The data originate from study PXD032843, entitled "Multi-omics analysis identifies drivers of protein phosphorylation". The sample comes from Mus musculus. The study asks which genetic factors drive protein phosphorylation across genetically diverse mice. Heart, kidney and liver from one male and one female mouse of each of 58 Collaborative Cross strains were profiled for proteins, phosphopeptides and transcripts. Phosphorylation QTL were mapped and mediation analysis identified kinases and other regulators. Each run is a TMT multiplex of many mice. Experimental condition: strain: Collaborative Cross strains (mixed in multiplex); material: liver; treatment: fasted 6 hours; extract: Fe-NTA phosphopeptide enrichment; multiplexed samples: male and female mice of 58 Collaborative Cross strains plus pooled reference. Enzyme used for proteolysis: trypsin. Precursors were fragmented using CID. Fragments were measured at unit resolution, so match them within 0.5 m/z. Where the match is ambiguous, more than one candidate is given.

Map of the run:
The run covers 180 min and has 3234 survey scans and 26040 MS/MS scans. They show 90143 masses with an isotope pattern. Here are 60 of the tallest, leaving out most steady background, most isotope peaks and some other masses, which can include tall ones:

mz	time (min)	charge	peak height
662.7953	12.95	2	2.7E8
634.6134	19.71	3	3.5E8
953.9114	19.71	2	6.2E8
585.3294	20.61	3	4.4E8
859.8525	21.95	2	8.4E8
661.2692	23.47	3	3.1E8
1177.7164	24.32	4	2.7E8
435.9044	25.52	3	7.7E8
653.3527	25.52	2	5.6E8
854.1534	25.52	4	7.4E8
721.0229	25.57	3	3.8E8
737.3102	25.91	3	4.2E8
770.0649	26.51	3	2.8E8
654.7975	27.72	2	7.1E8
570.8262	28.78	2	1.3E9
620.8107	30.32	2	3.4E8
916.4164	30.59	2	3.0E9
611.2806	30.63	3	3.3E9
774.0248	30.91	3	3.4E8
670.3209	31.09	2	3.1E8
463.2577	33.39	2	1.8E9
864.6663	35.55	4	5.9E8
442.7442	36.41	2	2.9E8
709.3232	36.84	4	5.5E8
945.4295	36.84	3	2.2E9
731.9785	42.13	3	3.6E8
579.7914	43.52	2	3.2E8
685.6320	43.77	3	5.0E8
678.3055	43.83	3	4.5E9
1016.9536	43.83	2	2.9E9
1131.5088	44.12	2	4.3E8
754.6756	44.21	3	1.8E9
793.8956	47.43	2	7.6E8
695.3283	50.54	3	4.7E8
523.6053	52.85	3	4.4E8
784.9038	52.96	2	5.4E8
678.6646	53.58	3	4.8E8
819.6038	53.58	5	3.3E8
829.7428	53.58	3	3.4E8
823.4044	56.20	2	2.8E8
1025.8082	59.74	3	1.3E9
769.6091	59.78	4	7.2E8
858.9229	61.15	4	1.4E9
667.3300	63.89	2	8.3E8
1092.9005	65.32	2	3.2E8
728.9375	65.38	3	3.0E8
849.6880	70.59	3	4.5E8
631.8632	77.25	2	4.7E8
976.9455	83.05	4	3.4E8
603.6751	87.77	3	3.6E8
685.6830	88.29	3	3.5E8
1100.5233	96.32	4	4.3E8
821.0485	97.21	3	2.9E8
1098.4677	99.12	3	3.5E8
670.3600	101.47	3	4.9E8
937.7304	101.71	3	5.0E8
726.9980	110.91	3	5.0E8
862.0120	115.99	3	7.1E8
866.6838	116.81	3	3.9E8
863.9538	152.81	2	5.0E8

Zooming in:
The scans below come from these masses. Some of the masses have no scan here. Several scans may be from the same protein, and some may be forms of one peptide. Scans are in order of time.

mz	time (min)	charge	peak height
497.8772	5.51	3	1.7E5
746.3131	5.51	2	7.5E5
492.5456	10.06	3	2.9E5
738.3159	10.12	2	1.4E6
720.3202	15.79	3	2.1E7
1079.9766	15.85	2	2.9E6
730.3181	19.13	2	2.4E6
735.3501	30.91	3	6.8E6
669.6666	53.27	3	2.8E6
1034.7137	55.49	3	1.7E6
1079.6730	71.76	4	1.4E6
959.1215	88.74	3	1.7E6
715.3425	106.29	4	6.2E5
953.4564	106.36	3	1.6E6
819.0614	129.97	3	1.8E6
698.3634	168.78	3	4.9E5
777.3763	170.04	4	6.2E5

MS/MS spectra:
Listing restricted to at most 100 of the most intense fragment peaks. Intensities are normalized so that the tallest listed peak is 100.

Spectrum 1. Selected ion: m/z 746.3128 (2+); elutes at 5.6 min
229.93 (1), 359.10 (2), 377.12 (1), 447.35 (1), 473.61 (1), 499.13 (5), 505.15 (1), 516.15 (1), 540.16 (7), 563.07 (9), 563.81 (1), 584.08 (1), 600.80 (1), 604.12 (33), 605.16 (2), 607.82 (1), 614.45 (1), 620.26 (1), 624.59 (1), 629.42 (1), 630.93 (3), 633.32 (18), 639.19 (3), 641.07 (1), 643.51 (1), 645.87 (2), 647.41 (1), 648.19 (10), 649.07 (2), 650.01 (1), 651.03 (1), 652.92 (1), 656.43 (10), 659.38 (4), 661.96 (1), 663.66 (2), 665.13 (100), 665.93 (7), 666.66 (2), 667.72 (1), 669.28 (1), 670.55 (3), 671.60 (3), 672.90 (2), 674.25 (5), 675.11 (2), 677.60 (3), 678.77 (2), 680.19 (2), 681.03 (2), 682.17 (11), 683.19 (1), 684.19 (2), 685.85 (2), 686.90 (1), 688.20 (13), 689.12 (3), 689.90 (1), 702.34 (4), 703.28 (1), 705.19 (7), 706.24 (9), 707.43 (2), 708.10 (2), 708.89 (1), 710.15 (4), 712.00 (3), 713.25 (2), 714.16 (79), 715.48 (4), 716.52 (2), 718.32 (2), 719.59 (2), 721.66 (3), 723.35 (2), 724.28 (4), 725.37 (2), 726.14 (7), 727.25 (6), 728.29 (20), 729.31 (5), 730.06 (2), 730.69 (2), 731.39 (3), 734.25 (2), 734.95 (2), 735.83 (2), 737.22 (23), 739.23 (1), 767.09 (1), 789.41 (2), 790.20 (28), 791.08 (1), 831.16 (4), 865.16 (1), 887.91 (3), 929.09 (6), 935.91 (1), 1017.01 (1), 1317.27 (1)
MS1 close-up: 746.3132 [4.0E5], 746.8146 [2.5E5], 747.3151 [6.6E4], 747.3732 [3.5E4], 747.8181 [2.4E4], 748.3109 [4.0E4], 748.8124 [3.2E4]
Interpretation: [+229.1629]-M[+15.9949]ADTGS[+79.9663]PGM[+15.9949]QR [highly likely] or [+229.1629]-M[+15.9949]ADT[+79.9663]GSPGM[+15.9949]QR [less likely]
Positional isomers that this scan does not fully resolve.
Source protein: Kinesin-like protein KIF1B (Kif1b, Q60575)
Ions assigned, assuming the first:
mz,ion
604.12,y5
929.09,y8
563.07,b3
831.16,y8-H3PO4
790.20,b6-H3PO4
737.22,precursor-H2O^2
605.16,y5 13C
791.08,b6-H3PO4 13C

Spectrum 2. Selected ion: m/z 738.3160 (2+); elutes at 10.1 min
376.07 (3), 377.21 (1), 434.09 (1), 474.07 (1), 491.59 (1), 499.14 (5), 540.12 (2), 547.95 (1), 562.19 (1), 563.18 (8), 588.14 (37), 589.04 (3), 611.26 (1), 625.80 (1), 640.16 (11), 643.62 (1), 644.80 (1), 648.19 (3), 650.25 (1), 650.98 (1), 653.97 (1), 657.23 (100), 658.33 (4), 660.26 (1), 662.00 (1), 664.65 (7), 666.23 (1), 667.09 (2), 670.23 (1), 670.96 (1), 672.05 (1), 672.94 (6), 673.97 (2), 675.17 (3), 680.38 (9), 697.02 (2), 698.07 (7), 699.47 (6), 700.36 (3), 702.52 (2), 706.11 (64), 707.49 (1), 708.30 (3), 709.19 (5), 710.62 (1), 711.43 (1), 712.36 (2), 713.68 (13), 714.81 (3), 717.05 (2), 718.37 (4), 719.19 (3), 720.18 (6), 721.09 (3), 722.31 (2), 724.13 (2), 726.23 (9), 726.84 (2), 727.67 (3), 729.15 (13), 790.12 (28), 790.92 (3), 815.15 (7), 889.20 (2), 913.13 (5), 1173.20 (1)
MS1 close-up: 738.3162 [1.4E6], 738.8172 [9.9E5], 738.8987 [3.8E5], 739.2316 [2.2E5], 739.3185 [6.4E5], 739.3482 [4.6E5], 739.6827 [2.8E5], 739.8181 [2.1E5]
Against scan 1, the neutral mass is about 15.99 Da lighter. The peaks in common include scan 1's b3. Shifted by that mass: scan 1's y5 to 588.14, y8 to 913.13.
Interpretation: [+229.1629]-M[+15.9949]ADTGS[+79.9663]PGMQR [highly likely] or [+229.1629]-M[+15.9949]ADT[+79.9663]GSPGMQR [less likely]
Positional isomers that this scan does not fully resolve.
Source protein: Kinesin-like protein KIF1B (Kif1b, Q60575)
Ions assigned, assuming the first:
mz,ion
588.14,y5
913.13,y8
563.18,b3
657.23,y6-H3PO4
815.15,y8-H3PO4
790.12,b6-H3PO4
729.15,precursor-H2O^2
589.04,y5 13C
658.33,y6-H3PO4 13C

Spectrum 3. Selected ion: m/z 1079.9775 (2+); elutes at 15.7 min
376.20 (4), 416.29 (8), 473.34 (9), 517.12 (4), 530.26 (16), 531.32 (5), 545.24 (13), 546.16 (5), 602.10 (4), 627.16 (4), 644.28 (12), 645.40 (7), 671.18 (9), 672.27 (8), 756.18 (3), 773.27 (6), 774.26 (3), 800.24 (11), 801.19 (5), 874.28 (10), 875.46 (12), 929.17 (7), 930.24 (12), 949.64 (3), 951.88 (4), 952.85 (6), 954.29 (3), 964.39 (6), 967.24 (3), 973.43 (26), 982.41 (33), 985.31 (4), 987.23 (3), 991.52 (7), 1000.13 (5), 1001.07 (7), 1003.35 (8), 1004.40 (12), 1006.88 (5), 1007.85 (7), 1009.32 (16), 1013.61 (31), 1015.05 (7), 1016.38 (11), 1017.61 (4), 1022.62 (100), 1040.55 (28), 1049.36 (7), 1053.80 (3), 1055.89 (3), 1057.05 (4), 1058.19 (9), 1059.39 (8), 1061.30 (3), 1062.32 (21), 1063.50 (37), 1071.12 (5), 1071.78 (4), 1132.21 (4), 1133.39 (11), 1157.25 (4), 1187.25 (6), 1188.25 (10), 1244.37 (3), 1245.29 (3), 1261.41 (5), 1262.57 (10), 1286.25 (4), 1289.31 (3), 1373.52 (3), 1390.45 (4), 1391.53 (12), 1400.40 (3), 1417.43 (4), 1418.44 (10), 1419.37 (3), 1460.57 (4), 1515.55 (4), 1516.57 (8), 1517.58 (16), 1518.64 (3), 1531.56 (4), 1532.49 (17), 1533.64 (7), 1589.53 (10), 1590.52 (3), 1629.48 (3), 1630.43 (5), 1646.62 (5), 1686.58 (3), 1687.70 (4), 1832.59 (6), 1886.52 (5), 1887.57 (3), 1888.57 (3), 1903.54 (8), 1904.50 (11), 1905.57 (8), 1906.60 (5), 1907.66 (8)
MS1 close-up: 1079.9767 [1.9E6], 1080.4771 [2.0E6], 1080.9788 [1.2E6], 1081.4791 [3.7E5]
Interpretation: [+229.1629]-GEEGS[+79.9663]EEEETENGPK[+229.1629] [almost certain]
Source protein: RNA polymerase-associated protein CTR9 homolog (Ctr9, Q62018)
Ions assigned:
mz,ion
376.20,y1
473.34,y2
530.26,y3
644.28,y4
773.27,y5
874.28,y6
1003.35,y7
1261.41,y9
1390.45,y10
416.29,b2
545.24,b3
602.10,b4
1515.55,b11
1629.48,b12
1686.58,b13
1373.52,y10-NH3
1516.57,y12-H3PO4
671.18,b5-H3PO4
800.24,b6-H3PO4
929.17,b7-H3PO4
1009.32,b7-H2O
1058.19,b8-H3PO4
1187.25,b9-H3PO4
1417.43,b11-H3PO4
1531.56,b12-H3PO4
517.12,a3
531.32,y3 13C
546.16,b3 13C
774.26,y5 13C
801.19,b6-H3PO4 13C
1687.70,b13 13C

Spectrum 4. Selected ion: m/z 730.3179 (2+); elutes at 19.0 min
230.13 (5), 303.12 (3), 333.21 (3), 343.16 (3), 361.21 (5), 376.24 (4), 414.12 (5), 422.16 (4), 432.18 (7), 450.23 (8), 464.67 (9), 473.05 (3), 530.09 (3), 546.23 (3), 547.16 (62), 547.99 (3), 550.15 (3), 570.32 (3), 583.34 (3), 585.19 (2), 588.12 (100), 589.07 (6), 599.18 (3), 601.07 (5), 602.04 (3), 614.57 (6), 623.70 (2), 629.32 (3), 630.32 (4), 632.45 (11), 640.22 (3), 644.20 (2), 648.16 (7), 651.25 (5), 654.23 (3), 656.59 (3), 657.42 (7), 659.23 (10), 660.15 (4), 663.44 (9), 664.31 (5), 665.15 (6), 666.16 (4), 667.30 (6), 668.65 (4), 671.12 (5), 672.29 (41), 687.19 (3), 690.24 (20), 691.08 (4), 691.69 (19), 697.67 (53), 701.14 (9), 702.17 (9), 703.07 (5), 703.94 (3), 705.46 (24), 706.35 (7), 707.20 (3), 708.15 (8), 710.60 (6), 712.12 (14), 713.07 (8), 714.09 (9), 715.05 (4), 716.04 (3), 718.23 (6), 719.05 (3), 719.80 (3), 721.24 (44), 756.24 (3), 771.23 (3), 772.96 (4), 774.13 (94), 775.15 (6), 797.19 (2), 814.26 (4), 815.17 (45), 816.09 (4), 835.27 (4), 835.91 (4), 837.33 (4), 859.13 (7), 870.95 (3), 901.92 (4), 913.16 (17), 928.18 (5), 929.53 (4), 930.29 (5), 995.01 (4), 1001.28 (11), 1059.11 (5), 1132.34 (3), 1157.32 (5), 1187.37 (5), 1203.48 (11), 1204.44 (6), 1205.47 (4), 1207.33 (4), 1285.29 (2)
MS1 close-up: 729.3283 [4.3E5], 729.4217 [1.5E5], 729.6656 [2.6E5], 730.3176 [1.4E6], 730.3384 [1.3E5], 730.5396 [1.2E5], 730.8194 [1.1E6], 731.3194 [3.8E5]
Relative to scan 2, this peptide measures about 16.00 Da lighter. Shared peaks include scan 2's y5 and y8. Shifted by that mass: scan 2's b3 to 547.16.
Interpretation: [+229.1629]-MADTGS[+79.9663]PGMQR [almost certain]
Source protein: Kinesin-like protein KIF1B (Kif1b, Q60575)
Ions assigned:
mz,ion
303.12,y2
588.12,y5
913.16,y8
361.21,b1
432.18,b2
547.16,b3
648.16,b4
1157.32,b9
1285.29,b10
473.05,y4-H2O
714.09,y7-H3PO4
815.17,y8-H3PO4
930.29,y9-H3PO4
1001.28,y10-H3PO4
414.12,b2-H2O
687.19,b5-H2O
774.13,b6-H3PO4
1187.37,b10-H3PO4
721.24,precursor-H2O^2
547.99,b3 13C
589.07,y5 13C
715.05,y7-H3PO4 13C
775.15,b6-H3PO4 13C
816.09,y8-H3PO4 13C

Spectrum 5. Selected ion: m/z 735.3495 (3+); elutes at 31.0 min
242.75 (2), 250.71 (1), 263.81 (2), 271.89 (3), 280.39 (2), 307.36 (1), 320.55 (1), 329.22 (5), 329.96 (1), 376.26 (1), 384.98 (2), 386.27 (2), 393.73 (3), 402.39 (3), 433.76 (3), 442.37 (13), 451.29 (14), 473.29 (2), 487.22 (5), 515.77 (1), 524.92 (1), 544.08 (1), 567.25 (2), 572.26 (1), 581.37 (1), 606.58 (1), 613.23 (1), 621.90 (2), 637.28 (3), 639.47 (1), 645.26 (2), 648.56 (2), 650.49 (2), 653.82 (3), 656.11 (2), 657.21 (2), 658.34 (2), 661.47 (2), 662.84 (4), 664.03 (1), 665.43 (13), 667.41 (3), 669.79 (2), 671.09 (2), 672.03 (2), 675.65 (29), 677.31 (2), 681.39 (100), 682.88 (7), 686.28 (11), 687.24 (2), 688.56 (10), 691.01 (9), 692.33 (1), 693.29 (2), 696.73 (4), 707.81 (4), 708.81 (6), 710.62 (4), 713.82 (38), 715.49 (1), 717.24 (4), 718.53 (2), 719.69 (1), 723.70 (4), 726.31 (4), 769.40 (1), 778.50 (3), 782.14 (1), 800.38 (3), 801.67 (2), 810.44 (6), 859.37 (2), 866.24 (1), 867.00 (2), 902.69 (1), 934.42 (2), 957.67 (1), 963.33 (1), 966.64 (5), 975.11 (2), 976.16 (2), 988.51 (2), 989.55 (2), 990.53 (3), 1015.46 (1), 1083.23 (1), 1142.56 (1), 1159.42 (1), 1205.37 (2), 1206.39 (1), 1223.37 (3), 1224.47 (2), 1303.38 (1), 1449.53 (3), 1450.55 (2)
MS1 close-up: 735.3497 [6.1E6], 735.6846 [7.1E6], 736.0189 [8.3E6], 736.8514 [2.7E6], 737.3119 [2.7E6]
Interpretation: [+229.1629]-RRDEDM[+15.9949]LYS[+79.9663]PELAQR [almost certain]
Source protein: WW domain-binding protein 11 (Wbp11, Q923D5)
Ions assigned:
mz,ion
487.22,y4
713.82,y6
271.89,b2^2
657.21,b3
329.22,b3^2
393.73,b4^2
451.29,b5^2
662.84,b8^2
1449.53,y12-H3PO4
653.82,b8-H2O^2
810.44,b11-H3PO4^2
966.64,b14-H3PO4^2
442.37,b8^3 or b5-H2O^2
1450.55,y12-H3PO4 13C

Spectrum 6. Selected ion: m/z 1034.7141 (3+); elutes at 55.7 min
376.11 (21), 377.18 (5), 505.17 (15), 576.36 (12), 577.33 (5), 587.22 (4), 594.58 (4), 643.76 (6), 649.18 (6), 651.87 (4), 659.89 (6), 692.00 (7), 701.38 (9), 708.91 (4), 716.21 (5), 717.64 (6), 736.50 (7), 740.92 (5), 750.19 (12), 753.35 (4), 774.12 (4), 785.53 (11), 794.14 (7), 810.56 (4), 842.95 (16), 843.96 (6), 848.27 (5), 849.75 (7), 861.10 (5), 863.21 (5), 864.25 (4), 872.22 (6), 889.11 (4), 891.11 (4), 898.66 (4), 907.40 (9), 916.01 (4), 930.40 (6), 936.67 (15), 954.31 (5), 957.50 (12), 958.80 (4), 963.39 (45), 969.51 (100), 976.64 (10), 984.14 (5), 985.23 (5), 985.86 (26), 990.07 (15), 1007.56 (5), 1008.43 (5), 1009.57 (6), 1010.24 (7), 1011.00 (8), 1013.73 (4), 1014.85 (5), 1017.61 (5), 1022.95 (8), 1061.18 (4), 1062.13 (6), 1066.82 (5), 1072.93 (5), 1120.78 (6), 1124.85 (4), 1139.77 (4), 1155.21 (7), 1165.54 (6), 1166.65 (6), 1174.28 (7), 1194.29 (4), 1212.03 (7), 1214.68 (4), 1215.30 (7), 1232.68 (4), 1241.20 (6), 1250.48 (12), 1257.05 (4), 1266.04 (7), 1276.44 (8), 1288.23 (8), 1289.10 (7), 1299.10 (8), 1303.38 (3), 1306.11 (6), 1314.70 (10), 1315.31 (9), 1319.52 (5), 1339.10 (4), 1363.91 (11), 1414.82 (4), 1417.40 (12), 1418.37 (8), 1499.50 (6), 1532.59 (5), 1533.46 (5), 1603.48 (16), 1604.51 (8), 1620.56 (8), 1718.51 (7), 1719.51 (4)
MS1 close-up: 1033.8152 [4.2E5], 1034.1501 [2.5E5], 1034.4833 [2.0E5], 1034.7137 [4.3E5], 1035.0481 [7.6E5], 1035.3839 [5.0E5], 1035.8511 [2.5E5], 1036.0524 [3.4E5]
Interpretation: [+229.1629]-EVEEFS[+79.9663]EEEDADDS[+79.9663]DDS[+79.9663]EAEK[+229.1629] [highly likely]
Source protein: WW domain-binding protein 11 (Wbp11, Q923D5)
Ions assigned:
mz,ion
376.11,y1
505.17,y2
576.36,y3
872.22,y5
1499.50,y10
750.19,y10^2
785.53,y11^2
587.22,b3
716.21,b4
1417.40,b9
1532.59,b10
1603.48,b11
1718.51,b12
1363.91,b20^2
643.76,y9-H3PO4^2
701.38,y10-H3PO4^2
794.14,y12-H3PO4^2
963.39,y14-H2O^2
1319.52,b9-H3PO4
717.64,b10-H3PO4^2
753.35,b11-H3PO4^2
1620.56,b12-H3PO4
1066.82,b16-H3PO4^2
1250.48,b19-H3PO4^2
1315.31,b20-H3PO4^2
377.18,y1 13C
577.33,y3 13C
1418.37,b9 13C
1533.46,b10 13C
1604.51,b11 13C
1719.51,b12 13C

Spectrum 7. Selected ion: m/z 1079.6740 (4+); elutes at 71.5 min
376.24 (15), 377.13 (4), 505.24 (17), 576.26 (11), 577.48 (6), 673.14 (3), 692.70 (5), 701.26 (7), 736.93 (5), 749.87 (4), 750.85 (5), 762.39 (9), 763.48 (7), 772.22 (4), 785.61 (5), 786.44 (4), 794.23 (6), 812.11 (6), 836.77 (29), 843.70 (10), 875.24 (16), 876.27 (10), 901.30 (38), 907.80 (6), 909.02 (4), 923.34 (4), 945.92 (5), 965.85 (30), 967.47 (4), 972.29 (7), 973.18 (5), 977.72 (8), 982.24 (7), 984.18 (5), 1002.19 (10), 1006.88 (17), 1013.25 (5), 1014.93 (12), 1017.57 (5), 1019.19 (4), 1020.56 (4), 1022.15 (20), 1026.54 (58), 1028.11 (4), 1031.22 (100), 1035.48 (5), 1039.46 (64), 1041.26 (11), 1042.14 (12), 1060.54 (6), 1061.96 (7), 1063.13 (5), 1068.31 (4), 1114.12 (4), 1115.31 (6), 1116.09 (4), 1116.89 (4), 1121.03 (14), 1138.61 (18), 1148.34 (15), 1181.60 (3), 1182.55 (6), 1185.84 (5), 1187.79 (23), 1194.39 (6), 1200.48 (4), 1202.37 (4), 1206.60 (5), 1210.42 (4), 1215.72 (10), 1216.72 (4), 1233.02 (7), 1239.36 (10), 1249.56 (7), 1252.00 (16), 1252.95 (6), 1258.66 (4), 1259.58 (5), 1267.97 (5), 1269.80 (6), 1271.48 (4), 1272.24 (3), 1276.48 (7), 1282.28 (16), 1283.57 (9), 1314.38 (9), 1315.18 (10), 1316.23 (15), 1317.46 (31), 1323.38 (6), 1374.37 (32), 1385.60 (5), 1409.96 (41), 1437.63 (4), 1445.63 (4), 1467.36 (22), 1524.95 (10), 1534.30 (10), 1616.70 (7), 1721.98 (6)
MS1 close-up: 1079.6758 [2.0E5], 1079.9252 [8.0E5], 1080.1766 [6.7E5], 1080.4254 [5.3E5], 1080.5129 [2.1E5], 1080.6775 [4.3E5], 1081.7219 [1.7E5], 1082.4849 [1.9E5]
Interpretation: [+229.1629]-M[+15.9949]AGQEIPEEGREVEEFS[+79.9663]EEEDADDS[+79.9663]DDS[+79.9663]EAEK[+229.1629] [highly likely]
Source protein: WW domain-binding protein 11 (Wbp11, Q923D5)
Ions assigned:
mz,ion
376.24,y1
576.26,y3
692.70,y9^2
843.70,y12^2
907.80,y13^2
762.39,b5
875.24,b6
836.77,b13^2
901.30,b14^2
965.85,b15^2
1039.46,b16^2
1252.00,b19^2
1316.23,b20^2
701.26,y10-H3PO4^2
794.23,y12-H3PO4^2
923.34,y14-H3PO4^2
1259.58,a10
505.24,y2 or b3
876.27,b6 13C

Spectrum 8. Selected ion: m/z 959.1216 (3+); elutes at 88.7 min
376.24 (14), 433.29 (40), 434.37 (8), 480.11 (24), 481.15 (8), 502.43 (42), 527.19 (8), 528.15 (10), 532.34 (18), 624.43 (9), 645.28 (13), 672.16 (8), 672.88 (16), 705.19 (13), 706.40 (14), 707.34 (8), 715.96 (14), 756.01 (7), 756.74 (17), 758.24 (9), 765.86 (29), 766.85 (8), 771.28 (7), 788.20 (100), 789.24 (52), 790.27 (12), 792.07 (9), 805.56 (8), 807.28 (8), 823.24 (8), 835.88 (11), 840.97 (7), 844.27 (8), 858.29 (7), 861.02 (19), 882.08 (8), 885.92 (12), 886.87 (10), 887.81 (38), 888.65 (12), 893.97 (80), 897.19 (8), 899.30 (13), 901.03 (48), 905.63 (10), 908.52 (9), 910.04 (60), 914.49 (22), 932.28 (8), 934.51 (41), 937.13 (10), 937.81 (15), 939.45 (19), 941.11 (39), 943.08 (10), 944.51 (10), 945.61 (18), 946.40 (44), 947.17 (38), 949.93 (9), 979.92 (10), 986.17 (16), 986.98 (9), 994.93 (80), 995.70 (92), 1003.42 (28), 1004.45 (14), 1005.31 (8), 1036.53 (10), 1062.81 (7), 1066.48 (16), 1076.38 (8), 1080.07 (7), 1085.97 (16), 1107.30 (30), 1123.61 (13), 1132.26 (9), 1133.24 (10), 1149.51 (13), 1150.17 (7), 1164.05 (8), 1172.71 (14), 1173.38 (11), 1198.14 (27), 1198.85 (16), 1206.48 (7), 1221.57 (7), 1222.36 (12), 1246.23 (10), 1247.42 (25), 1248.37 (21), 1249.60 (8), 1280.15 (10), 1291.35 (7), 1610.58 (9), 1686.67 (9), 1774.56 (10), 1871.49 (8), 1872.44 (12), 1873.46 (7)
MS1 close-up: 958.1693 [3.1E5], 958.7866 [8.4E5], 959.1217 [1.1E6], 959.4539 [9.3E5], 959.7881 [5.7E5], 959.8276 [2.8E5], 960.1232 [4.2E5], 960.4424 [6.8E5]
Interpretation: [+229.1629]-SYPQT[+79.9663]PPPS[+79.9663]PSVDEPNM[+15.9949]LVGK[+229.1629] isolated at M+1 [highly likely]
Source protein: Vacuolar protein sorting 13D (Vps13d, B1ART2)
Ions assigned:
mz,ion
376.24,y1
433.29,y2
532.34,y3
645.28,y4
1003.42,y7
502.43,y7^2
1132.26,y8
1247.42,y9
765.86,y12^2
946.40,y15^2
994.93,y16^2
1198.14,y19^2
480.11,b2
705.19,b4
1871.49,b14
1221.57,b19^2
1036.53,y17-H3PO4^2
1076.38,y17-H2O^2
788.20,b5-H3PO4
672.16,b10-H3PO4^2
715.96,b11-H3PO4^2
887.81,b14-H3PO4^2
1066.48,b17-H3PO4^2
1172.71,b19-H3PO4^2
858.29,a5
1149.51,y18^2 or a8
434.37,y2 13C
481.15,b2 13C
789.24,b5-H3PO4 13C
1004.45,y7 13C
1248.37,y9 13C

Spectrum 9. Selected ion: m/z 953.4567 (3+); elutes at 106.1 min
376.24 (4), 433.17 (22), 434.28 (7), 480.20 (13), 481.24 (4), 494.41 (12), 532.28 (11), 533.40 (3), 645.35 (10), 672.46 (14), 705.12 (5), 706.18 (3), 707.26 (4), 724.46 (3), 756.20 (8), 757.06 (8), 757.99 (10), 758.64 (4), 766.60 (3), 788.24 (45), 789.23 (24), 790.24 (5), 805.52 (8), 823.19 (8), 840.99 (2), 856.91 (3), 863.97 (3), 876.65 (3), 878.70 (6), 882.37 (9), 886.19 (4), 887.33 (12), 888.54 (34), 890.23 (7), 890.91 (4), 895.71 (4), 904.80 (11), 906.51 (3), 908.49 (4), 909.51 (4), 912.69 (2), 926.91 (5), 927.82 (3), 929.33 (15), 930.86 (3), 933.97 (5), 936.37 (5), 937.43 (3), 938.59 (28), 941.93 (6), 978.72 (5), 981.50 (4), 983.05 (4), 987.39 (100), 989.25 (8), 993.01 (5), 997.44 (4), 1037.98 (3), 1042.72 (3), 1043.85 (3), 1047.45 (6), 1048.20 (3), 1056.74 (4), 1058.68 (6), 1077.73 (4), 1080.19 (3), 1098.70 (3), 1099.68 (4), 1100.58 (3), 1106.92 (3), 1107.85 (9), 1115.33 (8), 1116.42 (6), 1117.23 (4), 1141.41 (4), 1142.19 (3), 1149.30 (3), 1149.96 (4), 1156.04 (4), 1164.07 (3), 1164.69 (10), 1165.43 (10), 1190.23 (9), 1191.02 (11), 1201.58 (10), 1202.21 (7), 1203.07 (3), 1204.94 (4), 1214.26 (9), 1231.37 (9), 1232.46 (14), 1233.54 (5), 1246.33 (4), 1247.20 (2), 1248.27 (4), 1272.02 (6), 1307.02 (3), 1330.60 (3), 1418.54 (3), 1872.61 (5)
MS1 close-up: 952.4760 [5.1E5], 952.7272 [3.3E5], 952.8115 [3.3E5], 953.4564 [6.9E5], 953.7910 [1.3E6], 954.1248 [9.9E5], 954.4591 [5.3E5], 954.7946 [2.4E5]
Interpretation: [+229.1629]-SYPQT[+79.9663]PPPS[+79.9663]PSVDEPNMLVGK[+229.1629] [highly likely] or [+229.1629]-SYPQTPPPS[+79.9663]PS[+79.9663]VDEPNMLVGK[+229.1629] [less likely]
Positional isomers that this scan does not fully resolve.
Source protein: Vacuolar protein sorting 13D (Vps13d, B1ART2)
Ions assigned, assuming the first:
mz,ion
376.24,y1
433.17,y2
532.28,y3
645.35,y4
987.39,y7
494.41,y7^2
1231.37,y9
1330.60,y10
757.99,y12^2
938.59,y15^2
1190.23,y19^2
480.20,b2
1107.85,b17^2
840.99,y14-H3PO4^2
929.33,y15-H2O^2
788.24,b5-H3PO4
672.46,b10-H3PO4^2
805.52,b12-H2O^2
887.33,b14-H3PO4^2
993.01,b16-H3PO4^2
1115.33,b18-H3PO4^2
1164.69,b19-H3PO4^2
434.28,y2 13C
481.24,b2 13C
533.40,y3 13C
789.23,b5-H3PO4 13C

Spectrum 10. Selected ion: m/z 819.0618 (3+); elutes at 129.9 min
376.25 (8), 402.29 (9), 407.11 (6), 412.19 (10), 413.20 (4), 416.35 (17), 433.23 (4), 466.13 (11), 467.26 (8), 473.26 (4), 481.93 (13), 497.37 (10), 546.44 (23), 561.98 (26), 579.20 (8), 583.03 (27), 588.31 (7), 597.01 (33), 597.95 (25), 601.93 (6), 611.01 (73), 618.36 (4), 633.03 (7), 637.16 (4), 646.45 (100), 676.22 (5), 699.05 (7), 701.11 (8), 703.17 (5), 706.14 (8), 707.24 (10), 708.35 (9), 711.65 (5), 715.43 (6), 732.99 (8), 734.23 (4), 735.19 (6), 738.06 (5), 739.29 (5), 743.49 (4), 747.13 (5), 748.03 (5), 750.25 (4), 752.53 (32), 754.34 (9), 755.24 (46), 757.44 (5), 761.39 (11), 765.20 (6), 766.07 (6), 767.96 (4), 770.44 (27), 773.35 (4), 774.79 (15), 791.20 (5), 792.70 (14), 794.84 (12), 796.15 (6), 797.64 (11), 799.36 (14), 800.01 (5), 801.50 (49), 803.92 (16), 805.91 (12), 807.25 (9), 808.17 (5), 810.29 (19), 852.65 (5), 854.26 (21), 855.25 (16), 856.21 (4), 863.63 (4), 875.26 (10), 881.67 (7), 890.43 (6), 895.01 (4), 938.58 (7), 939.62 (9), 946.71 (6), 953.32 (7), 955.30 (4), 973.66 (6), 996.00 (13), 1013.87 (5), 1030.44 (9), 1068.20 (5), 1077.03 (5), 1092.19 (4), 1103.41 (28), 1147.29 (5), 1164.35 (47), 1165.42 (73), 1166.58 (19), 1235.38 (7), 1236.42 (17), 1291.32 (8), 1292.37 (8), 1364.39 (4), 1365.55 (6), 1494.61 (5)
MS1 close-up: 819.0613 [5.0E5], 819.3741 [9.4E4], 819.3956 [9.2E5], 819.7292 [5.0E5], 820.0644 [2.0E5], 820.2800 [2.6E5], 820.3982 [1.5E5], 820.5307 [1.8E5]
Interpretation: [+229.1629]-S[+79.9663]LPSHMEEAPNVFQLYQR [more likely than not] or [+229.1629]-SLPS[+79.9663]HMEEAPNVFQLYQR [less likely]
Positional isomers that this scan does not fully resolve.
Source protein: Vacuolar protein sorting 13D (Vps13d, B1ART2)
Ions assigned, assuming the first:
mz,ion
466.13,y3
707.24,y5
854.26,y6
1164.35,y9
583.03,y9^2
618.36,y10^2
881.67,y14^2
973.66,y16^2
1030.44,y17^2
416.35,b5^2
481.93,b6^2
546.44,b7^2
611.01,b8^2
646.45,b9^2
801.50,b12^2
875.26,b13^2
1077.03,b16^2
803.92,y13-H2O^2
412.19,b2-H3PO4
497.37,b7-H3PO4^2
561.98,b8-H3PO4^2
703.17,b11-H3PO4^2
946.71,b15-H3PO4^2
1092.19,b17-H3PO4^2
792.70,b12-H2O^2 or b12-NH3^2

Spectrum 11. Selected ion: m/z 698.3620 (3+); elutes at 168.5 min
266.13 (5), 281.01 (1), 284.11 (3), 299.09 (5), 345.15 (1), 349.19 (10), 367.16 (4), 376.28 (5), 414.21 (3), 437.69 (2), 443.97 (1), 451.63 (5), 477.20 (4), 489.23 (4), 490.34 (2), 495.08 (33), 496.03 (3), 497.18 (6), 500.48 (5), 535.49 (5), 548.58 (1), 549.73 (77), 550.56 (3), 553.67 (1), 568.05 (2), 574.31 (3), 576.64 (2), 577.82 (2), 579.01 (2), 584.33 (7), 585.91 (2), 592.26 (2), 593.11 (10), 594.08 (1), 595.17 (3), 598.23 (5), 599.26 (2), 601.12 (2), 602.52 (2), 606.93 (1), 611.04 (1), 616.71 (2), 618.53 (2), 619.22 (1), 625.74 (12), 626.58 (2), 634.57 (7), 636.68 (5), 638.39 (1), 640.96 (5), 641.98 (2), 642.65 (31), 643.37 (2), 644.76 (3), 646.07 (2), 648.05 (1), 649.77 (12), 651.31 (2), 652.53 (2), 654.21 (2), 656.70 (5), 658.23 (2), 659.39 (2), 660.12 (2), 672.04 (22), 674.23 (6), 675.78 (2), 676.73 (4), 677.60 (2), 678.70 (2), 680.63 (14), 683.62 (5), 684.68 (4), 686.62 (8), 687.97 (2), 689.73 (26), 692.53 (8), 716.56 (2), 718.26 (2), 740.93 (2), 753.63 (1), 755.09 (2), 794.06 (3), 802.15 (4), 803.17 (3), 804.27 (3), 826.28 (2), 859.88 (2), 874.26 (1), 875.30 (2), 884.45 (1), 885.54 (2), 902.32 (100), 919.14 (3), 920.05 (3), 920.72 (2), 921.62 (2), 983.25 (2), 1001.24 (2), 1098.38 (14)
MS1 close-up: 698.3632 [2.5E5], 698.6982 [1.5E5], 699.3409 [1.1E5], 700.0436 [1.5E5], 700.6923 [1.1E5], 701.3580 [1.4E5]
Interpretation: none found

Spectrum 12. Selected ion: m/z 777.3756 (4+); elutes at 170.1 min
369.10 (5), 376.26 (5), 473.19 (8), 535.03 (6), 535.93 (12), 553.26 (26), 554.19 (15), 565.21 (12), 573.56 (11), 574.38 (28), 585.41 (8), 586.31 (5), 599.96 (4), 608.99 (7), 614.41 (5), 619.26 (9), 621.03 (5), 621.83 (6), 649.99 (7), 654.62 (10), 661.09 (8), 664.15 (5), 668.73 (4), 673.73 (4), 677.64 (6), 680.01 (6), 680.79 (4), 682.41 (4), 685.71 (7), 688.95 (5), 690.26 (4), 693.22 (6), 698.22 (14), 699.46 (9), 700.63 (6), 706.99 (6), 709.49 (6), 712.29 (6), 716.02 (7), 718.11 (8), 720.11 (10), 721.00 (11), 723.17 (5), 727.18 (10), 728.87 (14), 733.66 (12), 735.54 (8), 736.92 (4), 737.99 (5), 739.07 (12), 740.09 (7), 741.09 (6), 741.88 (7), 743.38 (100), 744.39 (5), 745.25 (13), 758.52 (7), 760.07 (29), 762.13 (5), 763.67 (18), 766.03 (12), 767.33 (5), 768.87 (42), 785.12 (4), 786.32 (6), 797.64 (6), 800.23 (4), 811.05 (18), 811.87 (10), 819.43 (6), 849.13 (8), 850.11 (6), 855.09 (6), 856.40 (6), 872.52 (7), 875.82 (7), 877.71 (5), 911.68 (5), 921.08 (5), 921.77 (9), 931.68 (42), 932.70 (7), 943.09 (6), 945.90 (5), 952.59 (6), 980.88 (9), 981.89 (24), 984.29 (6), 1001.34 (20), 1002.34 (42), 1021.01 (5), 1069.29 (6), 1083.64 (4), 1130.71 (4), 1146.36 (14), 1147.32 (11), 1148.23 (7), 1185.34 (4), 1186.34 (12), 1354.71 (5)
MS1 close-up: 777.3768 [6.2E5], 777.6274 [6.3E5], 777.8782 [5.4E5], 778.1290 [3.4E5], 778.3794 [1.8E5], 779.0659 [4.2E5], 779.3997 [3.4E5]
Interpretation: [+229.1629]-ASS[+79.9663]PC[+57.0215]QEFEQFQIVPTVETPYLAR [more likely than not] or [+229.1629]-AS[+79.9663]SPC[+57.0215]QEFEQFQIVPTVETPYLAR [less likely]
Positional isomers that this scan does not fully resolve.
Source protein: Kinesin-like protein KIF1B (Kif1b, Q60575)
Ions assigned, assuming the first:
mz,ion
619.26,y5
680.01,y12^2
1069.29,b7
811.05,b11^2
931.68,b13^2
980.88,b14^2 or b15-H3PO4^2

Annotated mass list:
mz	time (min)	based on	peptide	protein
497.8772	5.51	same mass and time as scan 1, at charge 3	[+229.1629]-M[+15.9949]ADTGS[+79.9663]PGM[+15.9949]QR (site uncertain)	Kif1b
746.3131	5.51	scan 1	[+229.1629]-M[+15.9949]ADTGS[+79.9663]PGM[+15.9949]QR (site uncertain)	Kif1b
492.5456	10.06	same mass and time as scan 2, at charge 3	[+229.1629]-M[+15.9949]ADTGS[+79.9663]PGMQR (site uncertain)	Kif1b
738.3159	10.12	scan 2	[+229.1629]-M[+15.9949]ADTGS[+79.9663]PGMQR (site uncertain)	Kif1b
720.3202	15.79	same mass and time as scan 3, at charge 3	[+229.1629]-GEEGS[+79.9663]EEEETENGPK[+229.1629]	Ctr9
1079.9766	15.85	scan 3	[+229.1629]-GEEGS[+79.9663]EEEETENGPK[+229.1629]	Ctr9
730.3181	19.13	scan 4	[+229.1629]-MADTGS[+79.9663]PGMQR	Kif1b
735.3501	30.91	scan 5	[+229.1629]-RRDEDM[+15.9949]LYS[+79.9663]PELAQR	Wbp11
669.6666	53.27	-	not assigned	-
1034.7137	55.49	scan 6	[+229.1629]-EVEEFS[+79.9663]EEEDADDS[+79.9663]DDS[+79.9663]EAEK[+229.1629]	Wbp11
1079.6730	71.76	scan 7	[+229.1629]-M[+15.9949]AGQEIPEEGREVEEFS[+79.9663]EEEDADDS[+79.9663]DDS[+79.9663]EAEK[+229.1629]	Wbp11
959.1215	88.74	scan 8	[+229.1629]-SYPQT[+79.9663]PPPS[+79.9663]PSVDEPNM[+15.9949]LVGK[+229.1629] isolated at M+1	Vps13d
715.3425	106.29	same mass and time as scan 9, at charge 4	[+229.1629]-SYPQT[+79.9663]PPPS[+79.9663]PSVDEPNMLVGK[+229.1629] (site uncertain)	Vps13d
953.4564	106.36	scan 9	[+229.1629]-SYPQT[+79.9663]PPPS[+79.9663]PSVDEPNMLVGK[+229.1629] (site uncertain)	Vps13d
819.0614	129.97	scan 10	[+229.1629]-S[+79.9663]LPSHMEEAPNVFQLYQR (site uncertain)	Vps13d
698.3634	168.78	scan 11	not assigned	-
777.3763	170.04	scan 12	[+229.1629]-ASS[+79.9663]PC[+57.0215]QEFEQFQIVPTVETPYLAR (site uncertain)	Kif1b

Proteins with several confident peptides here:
- Scans 1, 2, 4 and 12: 2 peptides of Kinesin-like protein KIF1B (Kif1b, Q60575). These scans cover residues 1449-1459 and 1657-1680 of its 1816 residues.
- Scans 5, 6 and 7: 3 peptides of WW domain-binding protein 11 (Wbp11, Q923D5). These scans cover residues 229-243 and 337-368 of its 641 residues.
- Scans 8, 9 and 10: 2 peptides of Vacuolar protein sorting 13D (Vps13d, B1ART2). These scans cover residues 1725-1742 and 1758-1778 of its 4390 residues.